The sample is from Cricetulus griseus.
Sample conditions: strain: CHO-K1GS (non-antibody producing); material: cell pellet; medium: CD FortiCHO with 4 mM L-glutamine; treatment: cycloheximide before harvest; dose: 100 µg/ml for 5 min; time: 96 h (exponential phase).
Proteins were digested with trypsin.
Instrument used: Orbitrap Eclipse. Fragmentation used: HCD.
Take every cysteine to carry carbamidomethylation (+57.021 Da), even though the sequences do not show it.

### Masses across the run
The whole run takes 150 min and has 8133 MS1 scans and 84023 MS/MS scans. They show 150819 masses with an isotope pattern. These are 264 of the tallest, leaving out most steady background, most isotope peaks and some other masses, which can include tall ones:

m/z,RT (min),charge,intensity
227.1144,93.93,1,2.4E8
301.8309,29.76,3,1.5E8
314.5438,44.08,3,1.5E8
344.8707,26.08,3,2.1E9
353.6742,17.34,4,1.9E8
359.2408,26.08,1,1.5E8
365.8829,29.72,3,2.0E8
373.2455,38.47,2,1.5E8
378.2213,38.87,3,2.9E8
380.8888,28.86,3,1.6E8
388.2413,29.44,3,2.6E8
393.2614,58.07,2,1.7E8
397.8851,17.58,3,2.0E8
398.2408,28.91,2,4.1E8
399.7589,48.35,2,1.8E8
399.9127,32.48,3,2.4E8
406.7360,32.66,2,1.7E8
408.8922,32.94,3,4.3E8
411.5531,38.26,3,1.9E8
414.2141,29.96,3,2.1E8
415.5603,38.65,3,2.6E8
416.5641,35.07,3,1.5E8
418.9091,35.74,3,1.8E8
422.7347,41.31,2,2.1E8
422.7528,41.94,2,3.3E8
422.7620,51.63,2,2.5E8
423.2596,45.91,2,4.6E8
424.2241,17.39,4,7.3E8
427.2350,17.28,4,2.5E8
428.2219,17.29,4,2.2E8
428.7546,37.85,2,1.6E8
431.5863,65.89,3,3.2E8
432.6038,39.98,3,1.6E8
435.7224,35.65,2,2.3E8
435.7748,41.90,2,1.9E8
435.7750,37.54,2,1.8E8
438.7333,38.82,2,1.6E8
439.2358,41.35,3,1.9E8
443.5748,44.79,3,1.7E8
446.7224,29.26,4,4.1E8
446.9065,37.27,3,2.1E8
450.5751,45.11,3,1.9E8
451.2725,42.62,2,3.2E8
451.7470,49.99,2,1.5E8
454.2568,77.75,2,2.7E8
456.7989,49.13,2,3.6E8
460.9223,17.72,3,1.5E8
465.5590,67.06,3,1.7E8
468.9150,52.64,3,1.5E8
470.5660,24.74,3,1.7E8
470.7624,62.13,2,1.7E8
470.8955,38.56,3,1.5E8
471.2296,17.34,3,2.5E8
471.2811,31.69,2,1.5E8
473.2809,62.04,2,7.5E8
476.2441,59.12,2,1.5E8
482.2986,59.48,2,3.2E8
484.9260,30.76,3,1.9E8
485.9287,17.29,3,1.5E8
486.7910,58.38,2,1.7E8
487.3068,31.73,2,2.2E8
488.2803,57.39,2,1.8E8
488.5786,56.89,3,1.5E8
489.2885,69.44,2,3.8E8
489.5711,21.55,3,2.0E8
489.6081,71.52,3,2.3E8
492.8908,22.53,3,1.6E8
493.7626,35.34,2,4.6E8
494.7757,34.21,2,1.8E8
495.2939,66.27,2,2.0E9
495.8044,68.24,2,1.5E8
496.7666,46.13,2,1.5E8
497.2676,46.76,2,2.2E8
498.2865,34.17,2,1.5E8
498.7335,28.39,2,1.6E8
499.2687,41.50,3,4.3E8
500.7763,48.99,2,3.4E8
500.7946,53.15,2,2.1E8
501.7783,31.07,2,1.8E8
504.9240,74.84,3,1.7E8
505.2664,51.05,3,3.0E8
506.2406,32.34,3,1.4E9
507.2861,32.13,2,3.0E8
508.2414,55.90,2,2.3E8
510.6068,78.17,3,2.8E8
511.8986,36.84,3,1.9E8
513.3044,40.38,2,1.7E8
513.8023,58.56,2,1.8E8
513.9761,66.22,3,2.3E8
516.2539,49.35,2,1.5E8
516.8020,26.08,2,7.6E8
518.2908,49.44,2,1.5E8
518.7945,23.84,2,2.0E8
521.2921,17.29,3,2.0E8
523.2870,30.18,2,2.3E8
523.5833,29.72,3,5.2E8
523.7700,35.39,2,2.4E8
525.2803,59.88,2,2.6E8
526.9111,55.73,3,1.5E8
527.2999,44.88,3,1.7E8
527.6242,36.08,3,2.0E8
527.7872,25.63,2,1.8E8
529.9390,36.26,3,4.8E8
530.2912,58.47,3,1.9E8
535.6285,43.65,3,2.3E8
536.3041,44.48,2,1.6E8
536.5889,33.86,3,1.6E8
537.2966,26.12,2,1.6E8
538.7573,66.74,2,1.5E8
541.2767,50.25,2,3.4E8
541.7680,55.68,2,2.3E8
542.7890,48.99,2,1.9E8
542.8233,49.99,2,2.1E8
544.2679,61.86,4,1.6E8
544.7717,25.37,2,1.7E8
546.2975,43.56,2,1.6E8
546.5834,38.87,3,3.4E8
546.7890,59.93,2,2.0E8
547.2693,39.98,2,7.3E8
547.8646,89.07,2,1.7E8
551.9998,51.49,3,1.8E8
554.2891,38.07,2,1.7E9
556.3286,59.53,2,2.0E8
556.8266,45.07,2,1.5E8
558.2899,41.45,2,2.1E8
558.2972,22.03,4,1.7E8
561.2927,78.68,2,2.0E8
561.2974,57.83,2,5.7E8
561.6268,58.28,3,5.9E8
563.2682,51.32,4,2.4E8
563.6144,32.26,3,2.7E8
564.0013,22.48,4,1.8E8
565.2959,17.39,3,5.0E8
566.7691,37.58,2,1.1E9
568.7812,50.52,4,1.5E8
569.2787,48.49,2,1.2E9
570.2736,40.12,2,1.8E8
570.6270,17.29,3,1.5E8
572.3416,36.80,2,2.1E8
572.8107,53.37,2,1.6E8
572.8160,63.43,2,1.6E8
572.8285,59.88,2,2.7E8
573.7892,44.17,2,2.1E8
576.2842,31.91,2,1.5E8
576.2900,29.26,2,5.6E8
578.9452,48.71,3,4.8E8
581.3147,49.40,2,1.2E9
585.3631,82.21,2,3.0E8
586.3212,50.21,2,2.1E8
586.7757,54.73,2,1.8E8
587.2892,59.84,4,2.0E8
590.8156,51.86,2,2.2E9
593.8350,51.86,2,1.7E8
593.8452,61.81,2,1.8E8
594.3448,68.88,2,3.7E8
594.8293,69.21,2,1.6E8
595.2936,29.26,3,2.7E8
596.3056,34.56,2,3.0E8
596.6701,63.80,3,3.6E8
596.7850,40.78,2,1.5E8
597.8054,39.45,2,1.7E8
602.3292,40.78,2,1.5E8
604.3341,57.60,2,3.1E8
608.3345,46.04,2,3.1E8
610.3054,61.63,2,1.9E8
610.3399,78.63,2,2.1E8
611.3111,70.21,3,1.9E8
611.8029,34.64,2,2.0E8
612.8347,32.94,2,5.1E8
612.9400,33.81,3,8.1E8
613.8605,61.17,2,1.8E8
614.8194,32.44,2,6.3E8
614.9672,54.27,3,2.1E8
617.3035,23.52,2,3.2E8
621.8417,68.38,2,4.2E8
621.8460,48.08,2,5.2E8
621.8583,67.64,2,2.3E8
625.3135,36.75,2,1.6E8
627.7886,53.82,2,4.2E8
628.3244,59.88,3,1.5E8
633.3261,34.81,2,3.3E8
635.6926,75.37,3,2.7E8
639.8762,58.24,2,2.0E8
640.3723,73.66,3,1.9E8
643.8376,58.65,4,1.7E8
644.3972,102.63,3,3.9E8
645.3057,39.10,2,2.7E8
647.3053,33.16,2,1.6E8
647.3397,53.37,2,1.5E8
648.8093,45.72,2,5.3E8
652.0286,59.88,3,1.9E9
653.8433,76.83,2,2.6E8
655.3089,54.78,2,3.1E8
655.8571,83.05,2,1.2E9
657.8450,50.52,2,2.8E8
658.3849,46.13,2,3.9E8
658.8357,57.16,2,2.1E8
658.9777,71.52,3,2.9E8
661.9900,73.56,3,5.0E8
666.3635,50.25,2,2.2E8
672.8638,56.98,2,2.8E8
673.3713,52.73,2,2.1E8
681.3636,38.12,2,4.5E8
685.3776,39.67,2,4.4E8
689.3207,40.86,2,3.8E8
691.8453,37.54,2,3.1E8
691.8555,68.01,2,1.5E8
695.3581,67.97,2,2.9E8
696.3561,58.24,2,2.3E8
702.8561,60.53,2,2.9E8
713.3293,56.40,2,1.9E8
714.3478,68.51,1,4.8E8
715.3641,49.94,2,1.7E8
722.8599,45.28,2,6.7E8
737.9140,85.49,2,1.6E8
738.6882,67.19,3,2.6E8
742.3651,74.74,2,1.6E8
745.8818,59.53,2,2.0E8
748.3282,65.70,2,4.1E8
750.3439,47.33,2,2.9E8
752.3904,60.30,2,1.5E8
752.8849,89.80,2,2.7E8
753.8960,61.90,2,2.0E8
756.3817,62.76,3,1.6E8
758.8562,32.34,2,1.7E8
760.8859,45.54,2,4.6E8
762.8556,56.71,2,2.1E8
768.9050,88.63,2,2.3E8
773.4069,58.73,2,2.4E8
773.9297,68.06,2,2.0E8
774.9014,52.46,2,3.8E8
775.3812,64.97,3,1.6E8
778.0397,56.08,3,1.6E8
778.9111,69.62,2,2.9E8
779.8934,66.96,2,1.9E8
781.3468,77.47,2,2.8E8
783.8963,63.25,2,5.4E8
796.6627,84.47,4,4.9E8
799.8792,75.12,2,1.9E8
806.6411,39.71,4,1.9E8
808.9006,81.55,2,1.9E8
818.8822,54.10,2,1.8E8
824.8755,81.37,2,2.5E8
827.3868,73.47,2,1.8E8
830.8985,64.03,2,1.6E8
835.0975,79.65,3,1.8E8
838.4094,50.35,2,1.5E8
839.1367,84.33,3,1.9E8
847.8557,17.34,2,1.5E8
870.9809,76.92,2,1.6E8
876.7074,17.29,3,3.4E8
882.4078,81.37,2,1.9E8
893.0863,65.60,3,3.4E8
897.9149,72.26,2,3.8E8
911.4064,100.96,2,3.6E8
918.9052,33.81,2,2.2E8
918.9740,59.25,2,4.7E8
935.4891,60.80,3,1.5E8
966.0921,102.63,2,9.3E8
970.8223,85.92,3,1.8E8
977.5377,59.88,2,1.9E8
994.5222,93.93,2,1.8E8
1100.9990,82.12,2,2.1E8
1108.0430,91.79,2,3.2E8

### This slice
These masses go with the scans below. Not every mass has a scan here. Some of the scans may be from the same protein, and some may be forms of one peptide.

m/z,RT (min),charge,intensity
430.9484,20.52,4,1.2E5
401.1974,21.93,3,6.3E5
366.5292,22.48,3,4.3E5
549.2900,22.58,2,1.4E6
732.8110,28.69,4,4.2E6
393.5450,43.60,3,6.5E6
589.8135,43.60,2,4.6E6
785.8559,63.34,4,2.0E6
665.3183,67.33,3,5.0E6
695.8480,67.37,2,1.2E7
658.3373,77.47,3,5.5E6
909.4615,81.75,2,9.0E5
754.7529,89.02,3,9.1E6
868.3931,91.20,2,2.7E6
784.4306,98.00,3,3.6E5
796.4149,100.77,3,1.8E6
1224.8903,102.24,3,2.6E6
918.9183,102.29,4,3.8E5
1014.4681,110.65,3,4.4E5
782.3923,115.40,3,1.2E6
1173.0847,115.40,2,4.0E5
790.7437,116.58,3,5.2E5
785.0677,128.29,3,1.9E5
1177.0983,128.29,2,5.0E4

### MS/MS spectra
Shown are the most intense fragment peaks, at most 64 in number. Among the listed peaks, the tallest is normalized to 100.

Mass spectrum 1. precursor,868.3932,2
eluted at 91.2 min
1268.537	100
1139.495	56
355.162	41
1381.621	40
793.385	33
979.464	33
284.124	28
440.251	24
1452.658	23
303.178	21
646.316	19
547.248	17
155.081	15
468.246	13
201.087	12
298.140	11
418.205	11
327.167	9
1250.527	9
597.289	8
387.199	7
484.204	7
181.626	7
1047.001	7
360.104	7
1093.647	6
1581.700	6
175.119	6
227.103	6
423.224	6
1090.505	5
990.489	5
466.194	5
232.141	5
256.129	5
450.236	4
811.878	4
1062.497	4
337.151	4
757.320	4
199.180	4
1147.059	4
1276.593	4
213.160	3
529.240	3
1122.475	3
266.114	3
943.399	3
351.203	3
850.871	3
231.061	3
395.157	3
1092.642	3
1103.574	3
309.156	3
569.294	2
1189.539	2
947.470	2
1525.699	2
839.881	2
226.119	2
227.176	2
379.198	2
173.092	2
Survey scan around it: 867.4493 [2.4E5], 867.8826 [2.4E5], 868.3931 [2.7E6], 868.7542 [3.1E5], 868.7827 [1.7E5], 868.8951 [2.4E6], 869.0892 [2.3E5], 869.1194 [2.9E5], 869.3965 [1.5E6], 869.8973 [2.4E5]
Proposed peptide: unidentified

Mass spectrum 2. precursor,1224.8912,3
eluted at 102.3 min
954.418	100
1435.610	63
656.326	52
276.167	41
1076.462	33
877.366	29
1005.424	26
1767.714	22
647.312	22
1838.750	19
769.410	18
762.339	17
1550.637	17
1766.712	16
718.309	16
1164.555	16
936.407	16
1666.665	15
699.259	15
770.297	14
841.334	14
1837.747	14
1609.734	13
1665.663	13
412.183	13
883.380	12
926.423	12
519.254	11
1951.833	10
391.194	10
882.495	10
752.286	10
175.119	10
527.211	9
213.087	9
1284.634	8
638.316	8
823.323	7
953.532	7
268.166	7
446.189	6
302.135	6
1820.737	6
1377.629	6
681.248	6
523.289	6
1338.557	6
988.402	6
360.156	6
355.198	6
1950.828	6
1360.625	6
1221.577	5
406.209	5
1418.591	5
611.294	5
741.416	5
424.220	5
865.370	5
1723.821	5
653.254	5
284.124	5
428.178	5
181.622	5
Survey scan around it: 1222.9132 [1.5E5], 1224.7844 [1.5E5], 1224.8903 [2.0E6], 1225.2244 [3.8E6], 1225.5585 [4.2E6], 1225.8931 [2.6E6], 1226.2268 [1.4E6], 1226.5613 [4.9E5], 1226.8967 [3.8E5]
Proposed peptide: APGEQDGDALPLGSSVDILATDDPDFAQDDQQDTR (99%)
Protein: DNA replication licensing factor MCM3 (Mcm3, A0A8C2LRD7)
Fragment matches: y1+ = 175.119 | int(DP) = 213.087 | int(PLG) = 268.166 | y2+ = 276.167 | int(PGE) = 284.124 | int(SVD) = 302.135 | int(PLGS) = 355.198 | int(PDF) = 360.156 | y3+ = 391.194 | int(PGEQ) = 412.183 | y4+ = 519.254 | int(PGEQD) = 527.211 | y5+ = 647.312 | y12++ = 718.309 | b8-H2O+ = 752.286 | y6+ = 762.339 | b8+ = 770.297 | b9-H2O+ = 823.323 | b9+ = 841.334 | y7+ = 877.366 | a10+ = 926.423 | b10-H2O+ = 936.407 | b10+ = 954.418 | y8-NH3+ = 988.402 | y8+ = 1005.424 | y9+ = 1076.462 | b12+ = 1164.555 | b13+ = 1221.577 | y11+ = 1338.557 | b15-H2O+ = 1377.629 | y12-NH3+ = 1418.591 | y12+ = 1435.610 | y13+ = 1550.637 | b17+ = 1609.734 | y14+ = 1665.663 | y14+ isotope = 1666.665 | y15+ = 1766.712 | y15+ isotope = 1767.714 | y16-NH3+ = 1820.737 | y16+ = 1837.747 | y16+ isotope = 1838.750 | y17+ = 1950.828 | y17+ isotope = 1951.833

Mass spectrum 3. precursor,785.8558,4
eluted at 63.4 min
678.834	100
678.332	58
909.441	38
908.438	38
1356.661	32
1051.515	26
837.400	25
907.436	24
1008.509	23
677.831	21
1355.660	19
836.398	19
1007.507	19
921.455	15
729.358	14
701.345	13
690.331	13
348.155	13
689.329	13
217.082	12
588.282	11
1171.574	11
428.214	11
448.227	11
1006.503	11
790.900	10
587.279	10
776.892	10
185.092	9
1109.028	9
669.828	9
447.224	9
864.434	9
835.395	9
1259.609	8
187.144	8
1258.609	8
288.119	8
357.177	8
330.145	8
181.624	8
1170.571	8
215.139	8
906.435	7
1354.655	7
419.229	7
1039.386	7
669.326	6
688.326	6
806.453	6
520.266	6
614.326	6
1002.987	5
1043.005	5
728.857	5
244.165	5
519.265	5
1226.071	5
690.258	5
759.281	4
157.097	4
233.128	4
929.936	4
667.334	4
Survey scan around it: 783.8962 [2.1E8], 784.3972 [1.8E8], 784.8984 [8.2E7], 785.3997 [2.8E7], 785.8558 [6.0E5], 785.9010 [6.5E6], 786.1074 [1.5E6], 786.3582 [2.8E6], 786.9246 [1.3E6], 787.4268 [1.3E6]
Proposed peptide: TDATDGESFDPYNFSEAEKETPQVHTPK (90%)
Protein: DNA replication licensing factor MCM3 (Mcm3, A0A8C2LRD7)
Fragment matches: b2+ = 217.082 | y4-NH3++ = 233.128 | y2+ = 244.165 | b3+ = 288.119 | b7+ = 690.258 | y18+++ = 701.345 | b8-H2O+ = 759.281 | y14++ = 790.900 | y7+ = 806.453 | y15++ = 864.434 | y16++ = 921.455 | y17++ = 1002.987 | b10+ = 1039.386 | y18-NH3++ = 1043.005 | y18++ = 1051.515 | y19++ = 1109.028 | y21++ = 1226.071

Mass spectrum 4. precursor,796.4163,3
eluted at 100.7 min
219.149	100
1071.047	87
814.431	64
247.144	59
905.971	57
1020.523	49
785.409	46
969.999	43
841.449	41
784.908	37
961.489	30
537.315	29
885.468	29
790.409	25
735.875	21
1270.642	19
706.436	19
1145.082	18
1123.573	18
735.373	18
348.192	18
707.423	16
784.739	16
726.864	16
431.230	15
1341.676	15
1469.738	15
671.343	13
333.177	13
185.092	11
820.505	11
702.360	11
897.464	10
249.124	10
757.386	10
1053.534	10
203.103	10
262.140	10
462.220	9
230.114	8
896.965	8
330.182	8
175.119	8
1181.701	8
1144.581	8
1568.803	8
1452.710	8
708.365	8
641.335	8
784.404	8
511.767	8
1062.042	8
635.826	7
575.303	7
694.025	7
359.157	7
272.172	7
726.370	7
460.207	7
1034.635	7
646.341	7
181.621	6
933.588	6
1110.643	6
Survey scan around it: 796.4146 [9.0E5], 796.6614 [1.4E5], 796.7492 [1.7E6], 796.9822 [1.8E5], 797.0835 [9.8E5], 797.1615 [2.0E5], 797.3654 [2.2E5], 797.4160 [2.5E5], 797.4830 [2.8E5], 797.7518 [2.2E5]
Proposed peptide: VFTTQELVQAFTHAPAALEADK (99%)
Protein: Activator of 90 kDa heat shock protein ATPase homolog 1 (Ahsa1, G3H638)
Fragment matches: int(TT-H2O) = 185.092 | int(TT) = 203.103 | a2+ = 219.149 | int(TQ) = 230.114 | b2+ = 247.144 | int(FT) = 249.124 | y2+ = 262.140 | b3-H2O+ = 330.182 | y3+ = 333.177 | b3+ = 348.192 | int(TQE) = 359.157 | b4-H2O+ = 431.230 | int(TTQE) = 460.207 | y4+ = 462.220 | y10++ = 511.767 | y5+ = 575.303 | y12++ = 635.826 | y6+ = 646.341 | y13++ = 671.343 | y14-H2O++ = 726.370 | y14-NH3++ = 726.864 | y14++ = 735.373 | y14++ isotope = 735.875 | y15++ = 784.908 | y15++ isotope = 785.409 | prec-H2O+++ = 790.409 | y8+ = 814.431 | y16++ = 841.449 | y9+ = 885.468 | y17-H2O++ = 896.965 | y17-NH3++ = 897.464 | y17++ = 905.971 | y18-NH3++ = 961.489 | y18++ = 969.999 | y19++ = 1020.523 | y20-H2O++ = 1062.042 | y20++ = 1071.047 | y11+ = 1123.573 | y21++ = 1144.581 | y21++ isotope = 1145.082 | y12+ = 1270.642 | y13+ = 1341.676 | y14-NH3+ = 1452.710 | y14+ = 1469.738 | y15+ = 1568.803
Likely interfering peptide: LLGQFTLIGIPPAPR, charge 2, m/z 796.98; its peaks: y1+ = 175.119 | y2+ = 272.172 | y5+ = 537.315 | y7+ = 707.423 | y8+ = 820.505 | y9+ = 933.588 | y10+ = 1034.635 | y11+ = 1181.701

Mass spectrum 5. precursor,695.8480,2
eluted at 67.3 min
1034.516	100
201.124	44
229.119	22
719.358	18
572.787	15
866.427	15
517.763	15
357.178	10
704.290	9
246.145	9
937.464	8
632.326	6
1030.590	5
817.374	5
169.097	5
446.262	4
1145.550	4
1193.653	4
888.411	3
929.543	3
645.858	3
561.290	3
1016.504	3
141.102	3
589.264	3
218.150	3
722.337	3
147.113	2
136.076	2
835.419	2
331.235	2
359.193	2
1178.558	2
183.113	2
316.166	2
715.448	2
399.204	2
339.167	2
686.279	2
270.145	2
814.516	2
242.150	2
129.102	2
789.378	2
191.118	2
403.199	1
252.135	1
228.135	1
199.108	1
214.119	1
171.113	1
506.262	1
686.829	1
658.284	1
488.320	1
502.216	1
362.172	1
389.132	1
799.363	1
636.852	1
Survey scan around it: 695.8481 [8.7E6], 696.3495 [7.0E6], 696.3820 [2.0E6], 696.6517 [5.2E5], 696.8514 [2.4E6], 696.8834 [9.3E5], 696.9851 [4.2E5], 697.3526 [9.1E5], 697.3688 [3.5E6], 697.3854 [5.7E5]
Proposed peptide: DLQPAFSADDIAK (99%)
Protein: DNA replication licensing factor MCM3 (Mcm3, A0A8C2LRD7)
Fragment matches: y1-H2O+ = 129.102 | int(PA-CO) = 141.102 | y1+ = 147.113 | int(PA) = 169.097 | a2+ = 201.124 | y2+ = 218.150 | b2+ = 229.119 | int(LQ) = 242.150 | int(PAF) = 316.166 | y3+ = 331.235 | b3-H2O+ = 339.167 | b3+ = 357.178 | int(SADD) = 389.132 | int(PAFS) = 403.199 | y4+ = 446.262 | y10++ = 517.763 | y5+ = 561.290 | y11-H2O++ = 572.787 | int(PAFSAD) = 589.264 | y6+ = 632.326 | y7+ = 719.358 | y8+ = 866.427 | y9+ = 937.464 | y10-H2O+ = 1016.504 | y10+ = 1034.516 | y11-NH3+ = 1145.550
Likely interfering peptide: TPYTDVNIVTIR, charge 2, m/z 696.38; its peaks: b2+ = 199.108 | b3+ = 362.172 | y4+ = 488.320 | y6+ = 715.448 | y7+ = 814.516 | y8+ = 929.543 | y9+ = 1030.590 | y10+ = 1193.653

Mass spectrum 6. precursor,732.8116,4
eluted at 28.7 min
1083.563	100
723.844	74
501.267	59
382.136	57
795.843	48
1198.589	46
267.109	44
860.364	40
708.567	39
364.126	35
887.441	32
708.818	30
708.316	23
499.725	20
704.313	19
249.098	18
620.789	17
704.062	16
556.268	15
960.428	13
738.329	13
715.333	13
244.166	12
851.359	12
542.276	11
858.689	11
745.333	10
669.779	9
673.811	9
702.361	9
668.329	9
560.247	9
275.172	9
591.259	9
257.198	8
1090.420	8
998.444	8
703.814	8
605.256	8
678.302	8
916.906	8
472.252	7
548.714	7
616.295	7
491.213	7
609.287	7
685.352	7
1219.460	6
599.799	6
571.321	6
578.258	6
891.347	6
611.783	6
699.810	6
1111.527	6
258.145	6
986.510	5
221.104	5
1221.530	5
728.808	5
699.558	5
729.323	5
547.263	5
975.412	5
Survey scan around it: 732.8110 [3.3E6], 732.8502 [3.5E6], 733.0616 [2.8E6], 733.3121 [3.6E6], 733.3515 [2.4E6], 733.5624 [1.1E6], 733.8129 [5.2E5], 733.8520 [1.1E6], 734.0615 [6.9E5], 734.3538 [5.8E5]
Proposed peptide: KKPSEDES[+79.9663]DLEDEEEKSQEDPEQK (80%); KKPS[+79.9663]EDESDLEDEEEKSQEDPEQK (15%)
The fragments leave the site open.
Protein: DNA replication licensing factor MCM3 (Mcm3, A0A8C2LRD7)
Fragment matches (top candidate): b2+ = 257.198 | y2-NH3+ = 258.145 | y2+ = 275.172 | b9-H3PO4++ = 499.725 | y4+ = 501.267 | b9++ = 548.714 | b10-H3PO4++ = 556.268 | b10++ = 605.256 | y10++ = 609.287 | y5+ = 616.295 | b11-H3PO4++ = 620.789 | b6-NH3+ = 668.329 | b11++ = 669.779 | y11++ = 673.811 | b12-H3PO4++ = 678.302 | b6+ = 685.352 | prec-H3PO4++++ = 708.316 | prec-H3PO4++++ isotope = 708.567 | prec-H3PO4++++ 2nd isotope = 708.818 | y12-H2O++ = 729.323 | y12++ = 738.329 | y6+ = 745.333 | y13++ = 795.843 | y14-H2O++ = 851.359 | y14++ = 860.364 | y22+++ = 891.347 | y15++ = 916.906 | y8+ = 960.428 | b9-H3PO4+ = 998.444 | b10-H3PO4+ = 1111.527

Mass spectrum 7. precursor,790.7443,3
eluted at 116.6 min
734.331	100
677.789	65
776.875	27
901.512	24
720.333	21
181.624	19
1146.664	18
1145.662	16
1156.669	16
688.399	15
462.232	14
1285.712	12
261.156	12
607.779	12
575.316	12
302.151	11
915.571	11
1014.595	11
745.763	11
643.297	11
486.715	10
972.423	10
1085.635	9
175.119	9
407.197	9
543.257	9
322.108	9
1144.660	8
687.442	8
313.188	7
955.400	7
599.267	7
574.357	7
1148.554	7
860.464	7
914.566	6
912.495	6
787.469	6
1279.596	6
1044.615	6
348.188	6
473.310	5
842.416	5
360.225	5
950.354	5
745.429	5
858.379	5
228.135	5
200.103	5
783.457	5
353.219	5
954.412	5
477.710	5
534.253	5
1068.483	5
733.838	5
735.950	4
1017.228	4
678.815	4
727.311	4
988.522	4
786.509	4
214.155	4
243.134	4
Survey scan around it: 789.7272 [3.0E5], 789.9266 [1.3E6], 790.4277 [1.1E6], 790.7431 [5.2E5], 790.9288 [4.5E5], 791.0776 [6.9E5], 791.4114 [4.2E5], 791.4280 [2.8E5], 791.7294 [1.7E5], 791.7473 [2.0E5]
Proposed peptide: QALMDNANNLEAALNVLLNSNK (99%)
Protein: Tudor domain-containing protein 3 (Tdrd3, A0A9J7F8B7)
Fragment matches: b2+ = 200.103 | y2+ = 261.156 | b3+ = 313.188 | y3+ = 348.188 | y4+ = 462.232 | y5+ = 575.316 | y6+ = 688.399 | b7-NH3+ = 727.311 | y7+ = 787.469 | b8+ = 858.379 | y8+ = 901.512 | b9-H2O+ = 954.412 | b9-NH3+ = 955.400 | b9+ = 972.423 | y9+ = 1014.595 | b10-NH3+ = 1068.483 | y10+ = 1085.635 | y11+ = 1156.669 | y12+ = 1285.712

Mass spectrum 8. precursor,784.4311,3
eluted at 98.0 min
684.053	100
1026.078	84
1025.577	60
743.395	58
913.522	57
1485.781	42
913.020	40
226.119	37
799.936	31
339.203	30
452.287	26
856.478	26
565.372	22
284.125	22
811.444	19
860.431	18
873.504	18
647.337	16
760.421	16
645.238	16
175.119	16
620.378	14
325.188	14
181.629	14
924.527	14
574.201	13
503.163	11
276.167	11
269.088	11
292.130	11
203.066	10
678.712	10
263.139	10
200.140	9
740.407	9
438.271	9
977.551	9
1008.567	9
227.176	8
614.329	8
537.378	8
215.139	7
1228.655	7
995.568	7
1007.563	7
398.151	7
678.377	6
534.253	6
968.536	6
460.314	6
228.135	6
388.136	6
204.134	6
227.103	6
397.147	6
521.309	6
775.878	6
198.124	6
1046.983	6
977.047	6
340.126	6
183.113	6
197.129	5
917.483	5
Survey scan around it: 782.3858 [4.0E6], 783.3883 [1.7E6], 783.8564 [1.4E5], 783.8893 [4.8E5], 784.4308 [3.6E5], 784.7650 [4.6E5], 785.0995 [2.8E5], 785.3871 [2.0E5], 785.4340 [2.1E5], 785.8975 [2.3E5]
Proposed peptide: DSVPQLLLPEEEKLIIEETR (99%)
Protein: Rho guanine nucleotide exchange factor 6-like protein (H671_xg19914, A0A061HYN6)
Fragment matches: y1+ = 175.119 | b2+ = 203.066 | y2+ = 276.167 | b3-H2O+ = 284.125 | int(VPQ) = 325.188 | int(PQL) = 339.203 | int(EEE) = 388.136 | int(VPQL) = 438.271 | int(PQLL) = 452.287 | y4+ = 534.253 | int(PQLLL) = 565.372 | y5+ = 647.337 | y17+++ = 684.053 | y12++ = 743.395 | y6+ = 760.421 | y13++ = 799.936 | y14++ = 856.478 | y7+ = 873.504 | y15++ = 913.020 | y15++ isotope = 913.522 | y16-NH3++ = 968.536 | y16++ = 977.047 | y16++ isotope = 977.551 | y17++ = 1025.577 | y17++ isotope = 1026.078 | y12+ = 1485.781

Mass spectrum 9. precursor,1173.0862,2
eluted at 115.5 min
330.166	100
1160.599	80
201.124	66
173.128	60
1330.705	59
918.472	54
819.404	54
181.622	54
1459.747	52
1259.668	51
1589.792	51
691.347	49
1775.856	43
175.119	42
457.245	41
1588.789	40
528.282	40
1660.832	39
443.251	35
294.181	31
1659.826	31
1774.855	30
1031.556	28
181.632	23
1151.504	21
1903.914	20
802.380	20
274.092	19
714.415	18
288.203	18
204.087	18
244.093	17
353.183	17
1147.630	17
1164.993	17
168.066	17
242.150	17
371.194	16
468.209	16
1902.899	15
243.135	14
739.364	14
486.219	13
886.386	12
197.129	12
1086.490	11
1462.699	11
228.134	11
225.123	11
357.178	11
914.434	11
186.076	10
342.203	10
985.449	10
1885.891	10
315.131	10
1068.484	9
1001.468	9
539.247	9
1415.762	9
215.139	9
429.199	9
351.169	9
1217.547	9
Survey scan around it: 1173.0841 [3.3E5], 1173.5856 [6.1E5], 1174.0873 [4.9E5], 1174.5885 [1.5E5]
Proposed peptide: TVELQDAEEAVELVQYAYFK (99%)
Protein: DNA replication licensing factor MCM3 (Mcm3, A0A8C2LRD7)
Fragment matches: a2+ = 173.128 | b2+ = 201.124 | int(EL-CO) = 215.139 | int(EL-H2O) = 225.123 | int(VQ) = 228.134 | int(LQ) = 242.150 | int(EL) = 243.135 | int(QD) = 244.093 | y2+ = 294.181 | int(QDA) = 315.131 | b3+ = 330.166 | int(VEL) = 342.203 | int(ELQ-H2O) = 353.183 | int(LQD) = 357.178 | int(ELQ) = 371.194 | int(EEAV) = 429.199 | b4+ = 443.251 | y3+ = 457.245 | int(ELQD) = 486.219 | y4+ = 528.282 | y5+ = 691.347 | b7-H2O+ = 739.364 | y6-NH3+ = 802.380 | y6+ = 819.404 | y7+ = 918.472 | y8+ = 1031.556 | b10-H2O+ = 1068.484 | b10+ = 1086.490 | y9+ = 1160.599 | y10+ = 1259.668 | y11+ = 1330.705 | y12+ = 1459.747 | y13+ = 1588.789 | y13+ isotope = 1589.792 | y14+ = 1659.826 | y14+ isotope = 1660.832 | y15+ = 1774.855 | y15+ isotope = 1775.856 | y16-NH3+ = 1885.891 | y16+ = 1902.899 | y16+ isotope = 1903.914

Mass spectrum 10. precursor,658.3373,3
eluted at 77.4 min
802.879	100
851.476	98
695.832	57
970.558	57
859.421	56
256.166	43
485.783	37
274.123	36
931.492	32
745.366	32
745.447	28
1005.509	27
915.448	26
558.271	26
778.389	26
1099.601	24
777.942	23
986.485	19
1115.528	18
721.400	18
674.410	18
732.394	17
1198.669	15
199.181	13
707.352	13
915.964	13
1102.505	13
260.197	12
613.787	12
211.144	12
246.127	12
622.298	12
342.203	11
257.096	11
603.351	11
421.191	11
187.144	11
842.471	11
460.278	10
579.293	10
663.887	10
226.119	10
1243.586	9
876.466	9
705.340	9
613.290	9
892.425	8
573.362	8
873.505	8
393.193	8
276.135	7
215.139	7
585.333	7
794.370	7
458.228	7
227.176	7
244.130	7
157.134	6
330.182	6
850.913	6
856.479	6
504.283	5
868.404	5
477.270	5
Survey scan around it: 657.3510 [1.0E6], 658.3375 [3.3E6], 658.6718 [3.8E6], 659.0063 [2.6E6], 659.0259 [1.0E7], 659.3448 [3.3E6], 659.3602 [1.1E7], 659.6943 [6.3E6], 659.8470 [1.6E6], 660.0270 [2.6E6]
Proposed peptide: AALLDVFQEAHAQSVSMR (99%)
Protein: DNA replication licensing factor MCM3 (Mcm3, A0A8C2LRD7)
Fragment matches: int(LL-CO) = 199.181 | int(LL) = 227.176 | b3+ = 256.166 | int(FQ) = 276.135 | int(LLD) = 342.203 | y3+ = 393.193 | y8++ = 458.228 | y10++ = 558.271 | y5+ = 579.293 | y11-H2O++ = 613.290 | y11-NH3++ = 613.787 | y11++ = 622.298 | y12++ = 695.832 | y6+ = 707.352 | y13++ = 745.366 | y7+ = 778.389 | y14-NH3++ = 794.370 | y14++ = 802.879 | y15-NH3++ = 850.913 | y15++ = 859.421 | y8+ = 915.448 | y16++ = 915.964 | y9+ = 986.485 | y10+ = 1115.528 | y11+ = 1243.586
Likely interfering peptide: LCFLDKVEPQATIAEIK, charge 3, m/z 659.03; its peaks: y2+ = 260.197 | b2+ = 274.123 | b3+ = 421.191 | y4+ = 460.278 | y5+ = 573.362 | y6+ = 674.410 | y7+ = 745.447 | y8+ = 873.505 | b7+ = 876.466 | y9+ = 970.558 | b8+ = 1005.509 | y10+ = 1099.601 | y11+ = 1198.669

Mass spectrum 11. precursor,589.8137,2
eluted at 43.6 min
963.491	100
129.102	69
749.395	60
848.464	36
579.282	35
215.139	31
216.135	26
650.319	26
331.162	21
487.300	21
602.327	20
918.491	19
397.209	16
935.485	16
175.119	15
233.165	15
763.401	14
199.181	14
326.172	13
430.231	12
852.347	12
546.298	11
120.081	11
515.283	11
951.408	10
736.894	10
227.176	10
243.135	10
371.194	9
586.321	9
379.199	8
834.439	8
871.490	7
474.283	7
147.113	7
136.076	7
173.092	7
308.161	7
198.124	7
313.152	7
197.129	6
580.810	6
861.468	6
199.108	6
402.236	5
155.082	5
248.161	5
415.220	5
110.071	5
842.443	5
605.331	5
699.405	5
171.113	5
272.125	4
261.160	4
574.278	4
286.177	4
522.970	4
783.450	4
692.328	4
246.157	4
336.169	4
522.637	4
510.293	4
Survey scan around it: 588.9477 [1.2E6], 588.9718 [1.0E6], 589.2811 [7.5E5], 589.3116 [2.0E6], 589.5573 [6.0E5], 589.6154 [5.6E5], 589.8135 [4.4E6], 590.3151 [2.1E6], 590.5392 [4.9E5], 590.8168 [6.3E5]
Proposed peptide: SKDVFDQLAR (99%)
Protein: DNA replication licensing factor MCM3 (Mcm3, A0A8C2LRD7)
Fragment matches: immonium F = 120.081 | y1+ = 175.119 | b2-H2O+ = 198.124 | b2-NH3+ = 199.108 | b2+ = 216.135 | y2+ = 246.157 | b3-H2O+ = 313.152 | b3+ = 331.162 | a4+ = 402.236 | b4+ = 430.231 | y4+ = 487.300 | y9++ = 546.298 | prec-H2O++ = 580.810 | y5+ = 602.327 | b6+ = 692.328 | y6+ = 749.395 | y7+ = 848.464 | y8+ = 963.491

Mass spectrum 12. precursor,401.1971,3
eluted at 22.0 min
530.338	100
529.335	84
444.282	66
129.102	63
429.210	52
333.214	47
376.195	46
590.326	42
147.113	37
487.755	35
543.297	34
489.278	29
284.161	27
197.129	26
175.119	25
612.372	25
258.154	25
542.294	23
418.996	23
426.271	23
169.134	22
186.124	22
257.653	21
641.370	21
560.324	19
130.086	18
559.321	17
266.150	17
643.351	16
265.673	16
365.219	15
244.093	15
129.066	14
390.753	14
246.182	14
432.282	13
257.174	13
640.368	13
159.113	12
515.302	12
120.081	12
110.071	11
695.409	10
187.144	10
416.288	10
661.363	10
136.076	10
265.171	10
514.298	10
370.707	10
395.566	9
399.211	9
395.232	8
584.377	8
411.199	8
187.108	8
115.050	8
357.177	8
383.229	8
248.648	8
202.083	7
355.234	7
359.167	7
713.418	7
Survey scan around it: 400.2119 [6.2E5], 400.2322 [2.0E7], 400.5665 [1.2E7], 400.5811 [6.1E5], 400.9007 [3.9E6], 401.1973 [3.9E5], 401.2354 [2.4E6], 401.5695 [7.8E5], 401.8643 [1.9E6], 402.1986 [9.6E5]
Proposed peptide: SNLNMGSVSHR (90%)
Protein: Tudor domain-containing protein 3 (Tdrd3, A0A9J7F8B7)
Fragment matches: immonium H = 110.071 | y1+ = 175.119 | b2+ = 202.083 | y3+ = 399.211 | b4-H2O+ = 411.199 | b4+ = 429.210

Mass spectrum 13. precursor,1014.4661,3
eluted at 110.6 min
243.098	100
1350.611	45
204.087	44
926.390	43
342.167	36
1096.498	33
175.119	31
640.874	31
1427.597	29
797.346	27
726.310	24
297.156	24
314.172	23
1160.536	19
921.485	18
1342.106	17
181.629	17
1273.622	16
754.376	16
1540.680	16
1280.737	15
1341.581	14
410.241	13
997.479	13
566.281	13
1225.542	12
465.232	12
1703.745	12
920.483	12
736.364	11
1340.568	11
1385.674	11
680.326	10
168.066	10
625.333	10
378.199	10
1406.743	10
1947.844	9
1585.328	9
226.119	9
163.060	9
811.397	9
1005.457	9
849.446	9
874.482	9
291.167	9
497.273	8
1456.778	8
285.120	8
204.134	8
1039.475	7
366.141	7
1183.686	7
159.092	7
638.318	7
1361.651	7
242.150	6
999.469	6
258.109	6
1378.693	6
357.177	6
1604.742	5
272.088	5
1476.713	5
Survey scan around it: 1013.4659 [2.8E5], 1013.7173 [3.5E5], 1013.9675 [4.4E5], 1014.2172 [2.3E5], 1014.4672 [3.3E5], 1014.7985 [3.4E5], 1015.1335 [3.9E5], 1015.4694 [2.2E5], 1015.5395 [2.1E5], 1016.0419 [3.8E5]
Proposed peptide: [+42.0106]-AEVPGAALSQEGWYLSDEGIEACTSSSGK (99%)
Protein: Tudor domain-containing protein 3 (Tdrd3, A0A9J7F8B7)
Fragment matches: immonium W = 159.092 | y2+ = 204.134 | int(PGA) = 226.119 | b2+ = 243.098 | int(QE) = 258.109 | y3+ = 291.167 | int(PGAA) = 297.156 | a3+ = 314.172 | b3+ = 342.167 | y4+ = 378.199 | int(PGAAL) = 410.241 | y5+ = 465.232 | int(PGAALS) = 497.273 | y6+ = 566.281 | b7+ = 638.318 | y7+ = 726.310 | y8+ = 797.346 | y9+ = 926.390 | y10+ = 1039.475 | y11+ = 1096.498 | y12+ = 1225.542 | y13+ = 1340.568 | y13+ isotope = 1341.581 | y26-NH3++ = 1342.106 | y26++ = 1350.611 | y14+ = 1427.597 | y15+ = 1540.680 | y16+ = 1703.745

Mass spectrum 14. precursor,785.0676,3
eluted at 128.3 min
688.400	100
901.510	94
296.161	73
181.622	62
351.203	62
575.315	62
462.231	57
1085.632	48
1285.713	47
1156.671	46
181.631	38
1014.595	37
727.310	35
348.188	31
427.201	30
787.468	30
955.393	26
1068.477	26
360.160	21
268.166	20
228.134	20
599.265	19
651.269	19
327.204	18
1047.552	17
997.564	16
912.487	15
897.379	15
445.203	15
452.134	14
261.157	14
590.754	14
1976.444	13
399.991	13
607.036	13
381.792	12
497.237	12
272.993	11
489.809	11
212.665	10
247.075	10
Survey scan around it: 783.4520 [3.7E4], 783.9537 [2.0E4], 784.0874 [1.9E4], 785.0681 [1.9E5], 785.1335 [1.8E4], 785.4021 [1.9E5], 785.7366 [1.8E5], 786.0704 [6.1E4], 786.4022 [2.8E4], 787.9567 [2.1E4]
Compared with scan 7, this peptide measures about 17.03 Da lighter. Recurring here: scan 7's y5+, y6+, y7+, y8+, y9+, y10+, y11+ and y12+. Shifted by that mass: scan 7's b3+ to 296.161, b9+ to 955.393.
Proposed peptide: [-17.0265]-QALMDNANNLEAALNVLLNSNK (99%)
Protein: Tudor domain-containing protein 3 (Tdrd3, A0A9J7F8B7)
Fragment matches: int(NL) = 228.134 | int(MD) = 247.075 | y2+ = 261.157 | a3+ = 268.166 | b3+ = 296.161 | int(LNV) = 327.204 | y3+ = 348.188 | int(LMD) = 360.160 | b4+ = 427.201 | y4-NH3+ = 445.203 | y4+ = 462.231 | y5+ = 575.315 | y6+ = 688.400 | b7+ = 727.310 | y7+ = 787.468 | y8+ = 901.510 | b9+ = 955.393 | y9-NH3+ = 997.564 | y9+ = 1014.595 | b10+ = 1068.477 | y10+ = 1085.632 | y11+ = 1156.671 | y12+ = 1285.713

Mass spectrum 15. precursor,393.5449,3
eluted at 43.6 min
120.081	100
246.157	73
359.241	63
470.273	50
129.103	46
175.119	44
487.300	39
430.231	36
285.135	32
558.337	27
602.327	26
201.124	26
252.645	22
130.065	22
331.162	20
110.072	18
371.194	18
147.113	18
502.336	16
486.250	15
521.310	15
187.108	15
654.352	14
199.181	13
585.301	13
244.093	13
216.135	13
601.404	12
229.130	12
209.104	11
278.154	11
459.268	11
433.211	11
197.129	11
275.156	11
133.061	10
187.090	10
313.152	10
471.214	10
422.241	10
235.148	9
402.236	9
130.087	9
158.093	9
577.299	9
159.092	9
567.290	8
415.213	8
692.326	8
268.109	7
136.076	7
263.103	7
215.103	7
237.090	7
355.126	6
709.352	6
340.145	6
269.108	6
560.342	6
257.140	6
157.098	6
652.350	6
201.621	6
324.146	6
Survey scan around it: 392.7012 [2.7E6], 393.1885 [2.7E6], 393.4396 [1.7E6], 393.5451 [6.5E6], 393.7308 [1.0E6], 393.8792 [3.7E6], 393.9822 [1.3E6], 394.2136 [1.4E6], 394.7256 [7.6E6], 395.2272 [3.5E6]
Same neutral mass as scan 11, in a different charge state and at about the same time. Shared peaks include that scan's b2+, b3+, b4+, b6+, y1+, y2+, y4+ and y5+.
Proposed peptide: SKDVFDQLAR (99%)
Protein: DNA replication licensing factor MCM3 (Mcm3, A0A8C2LRD7)
Fragment matches: immonium F = 120.081 | y1-NH3+ = 158.093 | y1+ = 175.119 | int(DV-CO) = 187.108 | int(DV) = 215.103 | b2+ = 216.135 | y2-NH3+ = 229.130 | int(DQ) = 244.093 | y2+ = 246.157 | int(FD) = 263.103 | b3-H2O+ = 313.152 | b3+ = 331.162 | y3+ = 359.241 | a4+ = 402.236 | b4+ = 430.231 | y4-NH3+ = 470.273 | y4+ = 487.300 | b5+ = 577.299 | y5-NH3+ = 585.301 | y5+ = 602.327 | b6+ = 692.326

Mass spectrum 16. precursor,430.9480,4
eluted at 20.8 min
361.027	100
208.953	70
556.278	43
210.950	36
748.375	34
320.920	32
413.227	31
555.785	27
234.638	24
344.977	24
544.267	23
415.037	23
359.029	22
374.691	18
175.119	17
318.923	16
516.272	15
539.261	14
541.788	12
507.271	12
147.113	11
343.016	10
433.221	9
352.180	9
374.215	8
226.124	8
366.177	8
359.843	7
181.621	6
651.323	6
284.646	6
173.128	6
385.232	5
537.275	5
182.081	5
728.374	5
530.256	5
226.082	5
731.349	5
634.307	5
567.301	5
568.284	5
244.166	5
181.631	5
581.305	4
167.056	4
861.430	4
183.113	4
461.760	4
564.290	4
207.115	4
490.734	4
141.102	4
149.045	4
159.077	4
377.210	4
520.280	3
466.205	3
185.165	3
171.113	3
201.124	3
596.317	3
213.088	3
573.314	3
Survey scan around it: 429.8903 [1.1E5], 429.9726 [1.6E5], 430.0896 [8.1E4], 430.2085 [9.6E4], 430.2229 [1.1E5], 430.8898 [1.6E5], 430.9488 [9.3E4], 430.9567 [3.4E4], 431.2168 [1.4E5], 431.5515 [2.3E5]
Proposed peptide: ENQTGNPDHFYDRK (90%)
Protein: Tudor domain-containing protein 3 (Tdrd3, A0A9J7F8B7)
Fragment matches: y1+ = 147.113 | b2-H2O+ = 226.082 | y8+++ = 359.843 | y6++ = 433.221 | y7++ = 490.734 | y8-H2O++ = 530.256 | y8++ = 539.261 | y4+ = 581.305 | y5+ = 728.374

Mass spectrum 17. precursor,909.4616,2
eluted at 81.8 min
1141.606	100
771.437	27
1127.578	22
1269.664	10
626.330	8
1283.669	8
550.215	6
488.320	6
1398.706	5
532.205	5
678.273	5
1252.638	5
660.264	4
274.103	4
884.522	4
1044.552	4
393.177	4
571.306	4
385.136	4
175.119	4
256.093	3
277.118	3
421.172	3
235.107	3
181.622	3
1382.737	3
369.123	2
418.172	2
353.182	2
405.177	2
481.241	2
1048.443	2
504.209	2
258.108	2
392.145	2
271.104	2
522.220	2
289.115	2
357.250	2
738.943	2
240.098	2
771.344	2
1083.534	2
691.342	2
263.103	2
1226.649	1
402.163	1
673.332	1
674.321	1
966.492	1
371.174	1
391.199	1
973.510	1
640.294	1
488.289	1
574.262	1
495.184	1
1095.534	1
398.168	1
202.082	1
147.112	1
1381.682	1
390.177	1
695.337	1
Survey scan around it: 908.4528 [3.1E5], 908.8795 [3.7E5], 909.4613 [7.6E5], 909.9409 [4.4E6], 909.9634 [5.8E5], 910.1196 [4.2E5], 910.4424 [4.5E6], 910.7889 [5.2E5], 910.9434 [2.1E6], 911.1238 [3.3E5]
Proposed peptide: SNSFVGVPNGELEMPLK (99%)
Protein: Tudor domain-containing protein 3 (Tdrd3, A0A9J7F8B7)
Fragment matches: y1+ = 147.112 | b2+ = 202.082 | b3-H2O+ = 271.104 | b3+ = 289.115 | y3+ = 357.250 | b4-H2O+ = 418.172 | y4+ = 488.289 | b6-H2O+ = 574.262 | b7-H2O+ = 673.332 | b7-NH3+ = 674.321 | b7+ = 691.342 | y10+ = 1127.578 | y11+ = 1226.649 | y12+ = 1283.669 | y13+ = 1382.737
Likely interfering peptide: GTDFEQPCLPADSLLR, charge 2, m/z 909.94; its peaks: y1+ = 175.119 | b3+ = 274.103 | b4+ = 421.172 | y4+ = 488.320 | b5+ = 550.215 | b6+ = 678.273 | y7+ = 771.437 | y8+ = 884.522 | y9+ = 1044.552 | b9+ = 1048.443 | y10+ = 1141.606 | y11+ = 1269.664 | y12+ = 1398.706

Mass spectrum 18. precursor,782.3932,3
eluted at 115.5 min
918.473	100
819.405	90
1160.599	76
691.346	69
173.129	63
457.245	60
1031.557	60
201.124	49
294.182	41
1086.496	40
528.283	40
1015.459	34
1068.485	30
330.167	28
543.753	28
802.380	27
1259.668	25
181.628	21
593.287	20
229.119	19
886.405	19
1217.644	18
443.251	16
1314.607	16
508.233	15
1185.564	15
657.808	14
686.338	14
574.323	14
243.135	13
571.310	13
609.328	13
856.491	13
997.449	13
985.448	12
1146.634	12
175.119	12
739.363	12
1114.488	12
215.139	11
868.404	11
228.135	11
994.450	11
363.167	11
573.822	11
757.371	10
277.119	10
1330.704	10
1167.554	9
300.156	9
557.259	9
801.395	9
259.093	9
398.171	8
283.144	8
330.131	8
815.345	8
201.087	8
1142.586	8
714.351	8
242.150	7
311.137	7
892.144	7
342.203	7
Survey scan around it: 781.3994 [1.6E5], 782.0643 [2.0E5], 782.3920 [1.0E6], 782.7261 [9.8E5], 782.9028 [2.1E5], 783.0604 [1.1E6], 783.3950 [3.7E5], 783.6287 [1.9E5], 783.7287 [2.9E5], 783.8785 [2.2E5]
Same neutral mass as scan 9, in a different charge state and at about the same time. The peaks in common include that scan's y4+, y5+, y6+, y7+, y8+, y9+, y10+ and y11+.
Proposed peptide: TVELQDAEEAVELVQYAYFK (99%)
Protein: DNA replication licensing factor MCM3 (Mcm3, A0A8C2LRD7)
Fragment matches: a2+ = 173.129 | int(AE) = 201.087 | b2+ = 201.124 | int(EL-CO) = 215.139 | int(VQ) = 228.135 | int(VE) = 229.119 | int(LQ) = 242.150 | int(EL) = 243.135 | int(EE) = 259.093 | int(YF-CO) = 283.144 | y2+ = 294.182 | int(EAV) = 300.156 | int(YF) = 311.137 | int(AEE) = 330.131 | b3+ = 330.167 | int(VEL) = 342.203 | int(QYA) = 363.167 | int(YAY) = 398.171 | b4+ = 443.251 | y3+ = 457.245 | y4+ = 528.283 | b5+ = 571.310 | b6+ = 686.338 | y5+ = 691.346 | b7-H2O+ = 739.363 | b7+ = 757.371 | y6-NH3+ = 802.380 | y6+ = 819.405 | b8-H2O+ = 868.404 | y7+ = 918.473 | b9-H2O+ = 997.449 | b9+ = 1015.459 | y8+ = 1031.557 | b10-H2O+ = 1068.485 | b10+ = 1086.496 | y9-H2O+ = 1142.586 | y9+ = 1160.599 | b11-H2O+ = 1167.554 | b11+ = 1185.564 | y10+ = 1259.668 | b12+ = 1314.607 | y11+ = 1330.704

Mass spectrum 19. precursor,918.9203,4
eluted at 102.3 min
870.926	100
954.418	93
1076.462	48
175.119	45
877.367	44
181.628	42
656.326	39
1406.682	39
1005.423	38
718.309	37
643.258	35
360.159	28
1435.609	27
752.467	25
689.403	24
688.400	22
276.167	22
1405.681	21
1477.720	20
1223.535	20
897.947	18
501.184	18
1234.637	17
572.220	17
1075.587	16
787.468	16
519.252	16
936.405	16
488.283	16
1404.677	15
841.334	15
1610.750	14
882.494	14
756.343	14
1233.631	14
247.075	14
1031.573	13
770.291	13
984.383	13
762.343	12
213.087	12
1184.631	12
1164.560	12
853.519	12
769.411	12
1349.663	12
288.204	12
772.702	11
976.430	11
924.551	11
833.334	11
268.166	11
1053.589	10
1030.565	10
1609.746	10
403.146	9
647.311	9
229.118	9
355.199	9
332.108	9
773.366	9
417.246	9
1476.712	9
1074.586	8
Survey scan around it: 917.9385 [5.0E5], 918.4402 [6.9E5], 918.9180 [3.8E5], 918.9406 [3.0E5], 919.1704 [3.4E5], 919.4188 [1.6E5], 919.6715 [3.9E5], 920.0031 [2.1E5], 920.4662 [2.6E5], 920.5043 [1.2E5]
The same neutral mass as scan 2, in a different charge state and at about the same time. Shared peaks include that scan's y4+, y5+, y6+, y7+, y8+, y9+, y12+ and y12++.
Proposed peptide: APGEQDGDALPLGSSVDILATDDPDFAQDDQQDTR (90%)
Protein: DNA replication licensing factor MCM3 (Mcm3, A0A8C2LRD7)
Fragment matches: y1+ = 175.119 | int(PLG) = 268.166 | y2+ = 276.167 | int(TDD) = 332.108 | int(PLGS) = 355.199 | int(ATDD) = 403.146 | y4+ = 519.252 | y5+ = 647.311 | y12++ = 718.309 | y6+ = 762.343 | b8+ = 770.291 | y14++ = 833.334 | b9+ = 841.334 | y7+ = 877.367 | b10-H2O+ = 936.405 | b10+ = 954.418 | y8+ = 1005.423 | y9+ = 1076.462 | b12+ = 1164.560 | y10+ = 1223.535 | y12+ = 1435.609 | b16-H2O+ = 1476.712 | b17+ = 1609.746 | b17+ isotope = 1610.750
Likely interfering peptide: MDLAGDSDGWVSLAELR, charge 2, m/z 917.94; its peaks: b2+ = 247.075 | y2+ = 288.204 | b3+ = 360.159 | y3+ = 417.246 | y4+ = 488.283 | y6+ = 688.400 | y7+ = 787.468 | y9+ = 1030.565 | y13+ = 1404.677

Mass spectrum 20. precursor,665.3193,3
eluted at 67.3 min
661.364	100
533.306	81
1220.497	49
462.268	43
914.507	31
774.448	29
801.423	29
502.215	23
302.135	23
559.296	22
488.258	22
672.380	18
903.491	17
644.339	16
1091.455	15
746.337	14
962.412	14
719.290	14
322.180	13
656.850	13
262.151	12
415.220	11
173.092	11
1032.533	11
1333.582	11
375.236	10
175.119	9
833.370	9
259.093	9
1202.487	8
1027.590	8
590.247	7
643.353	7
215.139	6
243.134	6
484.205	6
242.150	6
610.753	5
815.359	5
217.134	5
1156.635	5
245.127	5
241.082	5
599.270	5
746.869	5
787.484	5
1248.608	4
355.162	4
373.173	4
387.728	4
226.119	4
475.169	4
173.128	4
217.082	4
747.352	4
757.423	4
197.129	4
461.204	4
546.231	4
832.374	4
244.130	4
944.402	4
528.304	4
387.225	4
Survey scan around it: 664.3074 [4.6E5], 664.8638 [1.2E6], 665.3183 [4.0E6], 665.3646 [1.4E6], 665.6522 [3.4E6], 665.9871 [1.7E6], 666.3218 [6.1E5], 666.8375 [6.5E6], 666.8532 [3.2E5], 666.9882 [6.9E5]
Proposed peptide: DKEEPFSEEEIQASLSR (99%)
Protein: DNA replication licensing factor MCM3 (Mcm3, A0A8C2LRD7)
Fragment matches: y1+ = 175.119 | int(EI-CO) = 215.139 | int(SE) = 217.082 | b2-H2O+ = 226.119 | int(EE-H2O) = 241.082 | int(IQ) = 242.150 | int(EI) = 243.134 | b2+ = 244.130 | y2-NH3+ = 245.127 | int(EE) = 259.093 | y2+ = 262.151 | y6-H2O++ = 322.180 | b3-H2O+ = 355.162 | b3+ = 373.173 | y3+ = 375.236 | y7++ = 387.728 | int(EPFS) = 461.204 | y4+ = 462.268 | int(SEEE) = 475.169 | b4-H2O+ = 484.205 | b4+ = 502.215 | y5+ = 533.306 | b9++ = 546.231 | int(PFSEE) = 590.247 | b5+ = 599.270 | b10++ = 610.753 | y6-H2O+ = 643.353 | y6-NH3+ = 644.339 | y6+ = 661.364 | int(PFSEEE) = 719.290 | b6+ = 746.337 | y13++ = 746.869 | y7-NH3+ = 757.423 | y7+ = 774.448 | b7-H2O+ = 815.359 | b7+ = 833.370 | y8+ = 903.491 | b8-H2O+ = 944.402 | b8+ = 962.412 | y9+ = 1032.533 | b9+ = 1091.455 | b10-H2O+ = 1202.487 | b10+ = 1220.497 | y11+ = 1248.608 | b11+ = 1333.582

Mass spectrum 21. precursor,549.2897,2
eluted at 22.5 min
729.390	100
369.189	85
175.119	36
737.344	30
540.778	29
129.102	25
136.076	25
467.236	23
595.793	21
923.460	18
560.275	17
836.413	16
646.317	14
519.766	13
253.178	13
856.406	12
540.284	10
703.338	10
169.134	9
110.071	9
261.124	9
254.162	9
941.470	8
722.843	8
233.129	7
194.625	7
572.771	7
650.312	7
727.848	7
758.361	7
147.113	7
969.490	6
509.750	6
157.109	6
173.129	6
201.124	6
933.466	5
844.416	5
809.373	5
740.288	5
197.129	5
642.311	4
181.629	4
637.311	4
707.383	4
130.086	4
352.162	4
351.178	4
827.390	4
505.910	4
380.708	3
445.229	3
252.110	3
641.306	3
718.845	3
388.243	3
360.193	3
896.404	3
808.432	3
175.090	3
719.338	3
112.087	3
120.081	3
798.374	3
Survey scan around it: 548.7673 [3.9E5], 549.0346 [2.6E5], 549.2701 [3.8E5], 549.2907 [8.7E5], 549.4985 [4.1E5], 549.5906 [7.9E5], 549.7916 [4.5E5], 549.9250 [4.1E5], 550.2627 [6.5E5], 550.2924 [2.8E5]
Proposed peptide: RPDPGALTDR (99%)
Protein: Lysosomal membrane ascorbate-dependent ferrireductase CYB561A3 (LOC100764433, G3II71)
Fragment matches: immonium R-NH3 = 112.087 | y1-H2O+ = 157.109 | y1+ = 175.119 | b2+ = 254.162 | b3-H2O+ = 351.178 | b3-NH3+ = 352.162 | b3+ = 369.189 | prec-H2O++ = 540.284 | prec-NH3++ = 540.778 | b7+ = 707.383 | y7+ = 729.390 | b8+ = 808.432 | y8-NH3+ = 827.390 | y8+ = 844.416 | b9+ = 923.460 | y9+ = 941.470
Likely interfering peptide: YPVSSSEATR, charge 2, m/z 548.77; its peaks: b2+ = 261.124 | b3+ = 360.193 | y6+ = 650.312 | y7+ = 737.344 | y8+ = 836.413 | y9+ = 933.466

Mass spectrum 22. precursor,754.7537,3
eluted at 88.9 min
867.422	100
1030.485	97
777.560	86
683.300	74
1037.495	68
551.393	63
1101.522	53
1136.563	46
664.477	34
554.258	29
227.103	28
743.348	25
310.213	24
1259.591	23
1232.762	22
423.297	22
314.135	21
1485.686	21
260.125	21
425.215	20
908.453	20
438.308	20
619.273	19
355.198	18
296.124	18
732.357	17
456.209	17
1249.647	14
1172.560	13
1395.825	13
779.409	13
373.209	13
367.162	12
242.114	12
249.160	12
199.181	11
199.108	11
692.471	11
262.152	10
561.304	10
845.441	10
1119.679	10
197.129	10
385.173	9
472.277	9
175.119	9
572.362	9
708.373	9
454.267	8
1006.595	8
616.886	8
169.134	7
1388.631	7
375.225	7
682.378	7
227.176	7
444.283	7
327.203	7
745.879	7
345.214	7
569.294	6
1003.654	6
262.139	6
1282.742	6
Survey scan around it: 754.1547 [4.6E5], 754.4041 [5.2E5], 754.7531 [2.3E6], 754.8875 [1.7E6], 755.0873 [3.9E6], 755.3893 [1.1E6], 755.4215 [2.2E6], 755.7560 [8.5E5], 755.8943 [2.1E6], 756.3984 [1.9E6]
Proposed peptide: IIKPVLIPESAAYIAEEYSR (99%)
Protein: DNA replication licensing factor MCM3 (Mcm3, A0A8C2LRD7)
Fragment matches: b3-H2O++ = 169.134 | y1+ = 175.119 | int(PV) = 197.129 | int(PE-CO) = 199.108 | a2+ = 199.181 | int(PE) = 227.103 | b2+ = 227.176 | y2+ = 262.152 | int(PES-H2O) = 296.124 | int(PVL) = 310.213 | int(PES) = 314.135 | int(PESA) = 385.173 | int(PVLI) = 423.297 | y3+ = 425.215 | int(IKPV) = 438.308 | int(PESAA) = 456.209 | b5+ = 551.393 | y4+ = 554.258 | b11-H2O++ = 572.362 | b12++ = 616.886 | int(PESAAY) = 619.273 | b6+ = 664.477 | y5+ = 683.300 | y13++ = 743.348 | b7+ = 777.560 | y7+ = 867.422 | b9+ = 1003.654 | y8+ = 1030.485 | y9+ = 1101.522 | y10+ = 1172.560 | b12+ = 1232.762 | y11+ = 1259.591 | y12+ = 1388.631 | b13+ = 1395.825 | y13+ = 1485.686
Likely interfering peptide: TGTLVEEAFWIDK, charge 2, m/z 754.89; its peaks: b3+ = 260.125 | y2+ = 262.139 | b4+ = 373.209 | y3+ = 375.225 | b5+ = 472.277 | y4+ = 561.304 | y5+ = 708.373 | y6+ = 779.409 | y7+ = 908.453 | y8+ = 1037.495 | y9+ = 1136.563 | y10+ = 1249.647

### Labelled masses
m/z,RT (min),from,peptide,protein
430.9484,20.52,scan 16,ENQTGNPDHFYDRK,Tdrd3
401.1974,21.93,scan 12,SNLNMGSVSHR,Tdrd3
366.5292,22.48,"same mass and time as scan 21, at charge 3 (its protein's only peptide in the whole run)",RPDPGALTDR,Lysosomal membrane ascorbate-dependent ferrireductase CYB561A3 (G3II71) (rests on one peptide)
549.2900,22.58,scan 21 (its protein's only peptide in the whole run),RPDPGALTDR,Lysosomal membrane ascorbate-dependent ferrireductase CYB561A3 (G3II71) (rests on one peptide)
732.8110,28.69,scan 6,KKPSEDES[+79.9663]DLEDEEEKSQEDPEQK (site uncertain),Mcm3
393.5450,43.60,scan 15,SKDVFDQLAR,Mcm3
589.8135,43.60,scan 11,SKDVFDQLAR,Mcm3
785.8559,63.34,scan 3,TDATDGESFDPYNFSEAEKETPQVHTPK,Mcm3
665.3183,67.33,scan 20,DKEEPFSEEEIQASLSR,Mcm3
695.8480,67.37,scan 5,DLQPAFSADDIAK,Mcm3
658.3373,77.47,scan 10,AALLDVFQEAHAQSVSMR,Mcm3
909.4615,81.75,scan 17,SNSFVGVPNGELEMPLK,Tdrd3
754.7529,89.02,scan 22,IIKPVLIPESAAYIAEEYSR,Mcm3
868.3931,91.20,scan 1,not assigned,-
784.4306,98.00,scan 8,DSVPQLLLPEEEKLIIEETR,Rho guanine nucleotide exchange factor 6-like protein (A0A061HYN6)
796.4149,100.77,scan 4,VFTTQELVQAFTHAPAALEADK,Ahsa1
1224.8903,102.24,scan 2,APGEQDGDALPLGSSVDILATDDPDFAQDDQQDTR,Mcm3
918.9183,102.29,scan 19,APGEQDGDALPLGSSVDILATDDPDFAQDDQQDTR,Mcm3
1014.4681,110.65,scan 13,[+42.0106]-AEVPGAALSQEGWYLSDEGIEACTSSSGK,Tdrd3
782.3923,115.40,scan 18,TVELQDAEEAVELVQYAYFK,Mcm3
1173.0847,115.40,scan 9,TVELQDAEEAVELVQYAYFK,Mcm3
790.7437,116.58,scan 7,QALMDNANNLEAALNVLLNSNK,Tdrd3
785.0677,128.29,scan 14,[-17.0265]-QALMDNANNLEAALNVLLNSNK,Tdrd3
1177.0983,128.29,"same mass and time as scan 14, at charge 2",[-17.0265]-QALMDNANNLEAALNVLLNSNK,Tdrd3

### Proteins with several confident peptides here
- Scans 2, 3, 5, 6, 9, 10, 11, 15, 18, 19, 20 and 22: 9 peptides of DNA replication licensing factor MCM3 (Mcm3, A0A8C2LRD7). These scans cover residues 271-283, 292-301, 509-543, 577-596, 636-655, 665-688, 694-721, 748-765 and 774-790 of its 807 residues.
- Scans 7, 12, 13, 14, 16 and 17: 5 peptides of Tudor domain-containing protein 3 (Tdrd3, A0A9J7F8B7). These scans cover residues 2-30, 252-262, 307-328, 538-551 and 581-597 of its 765 residues.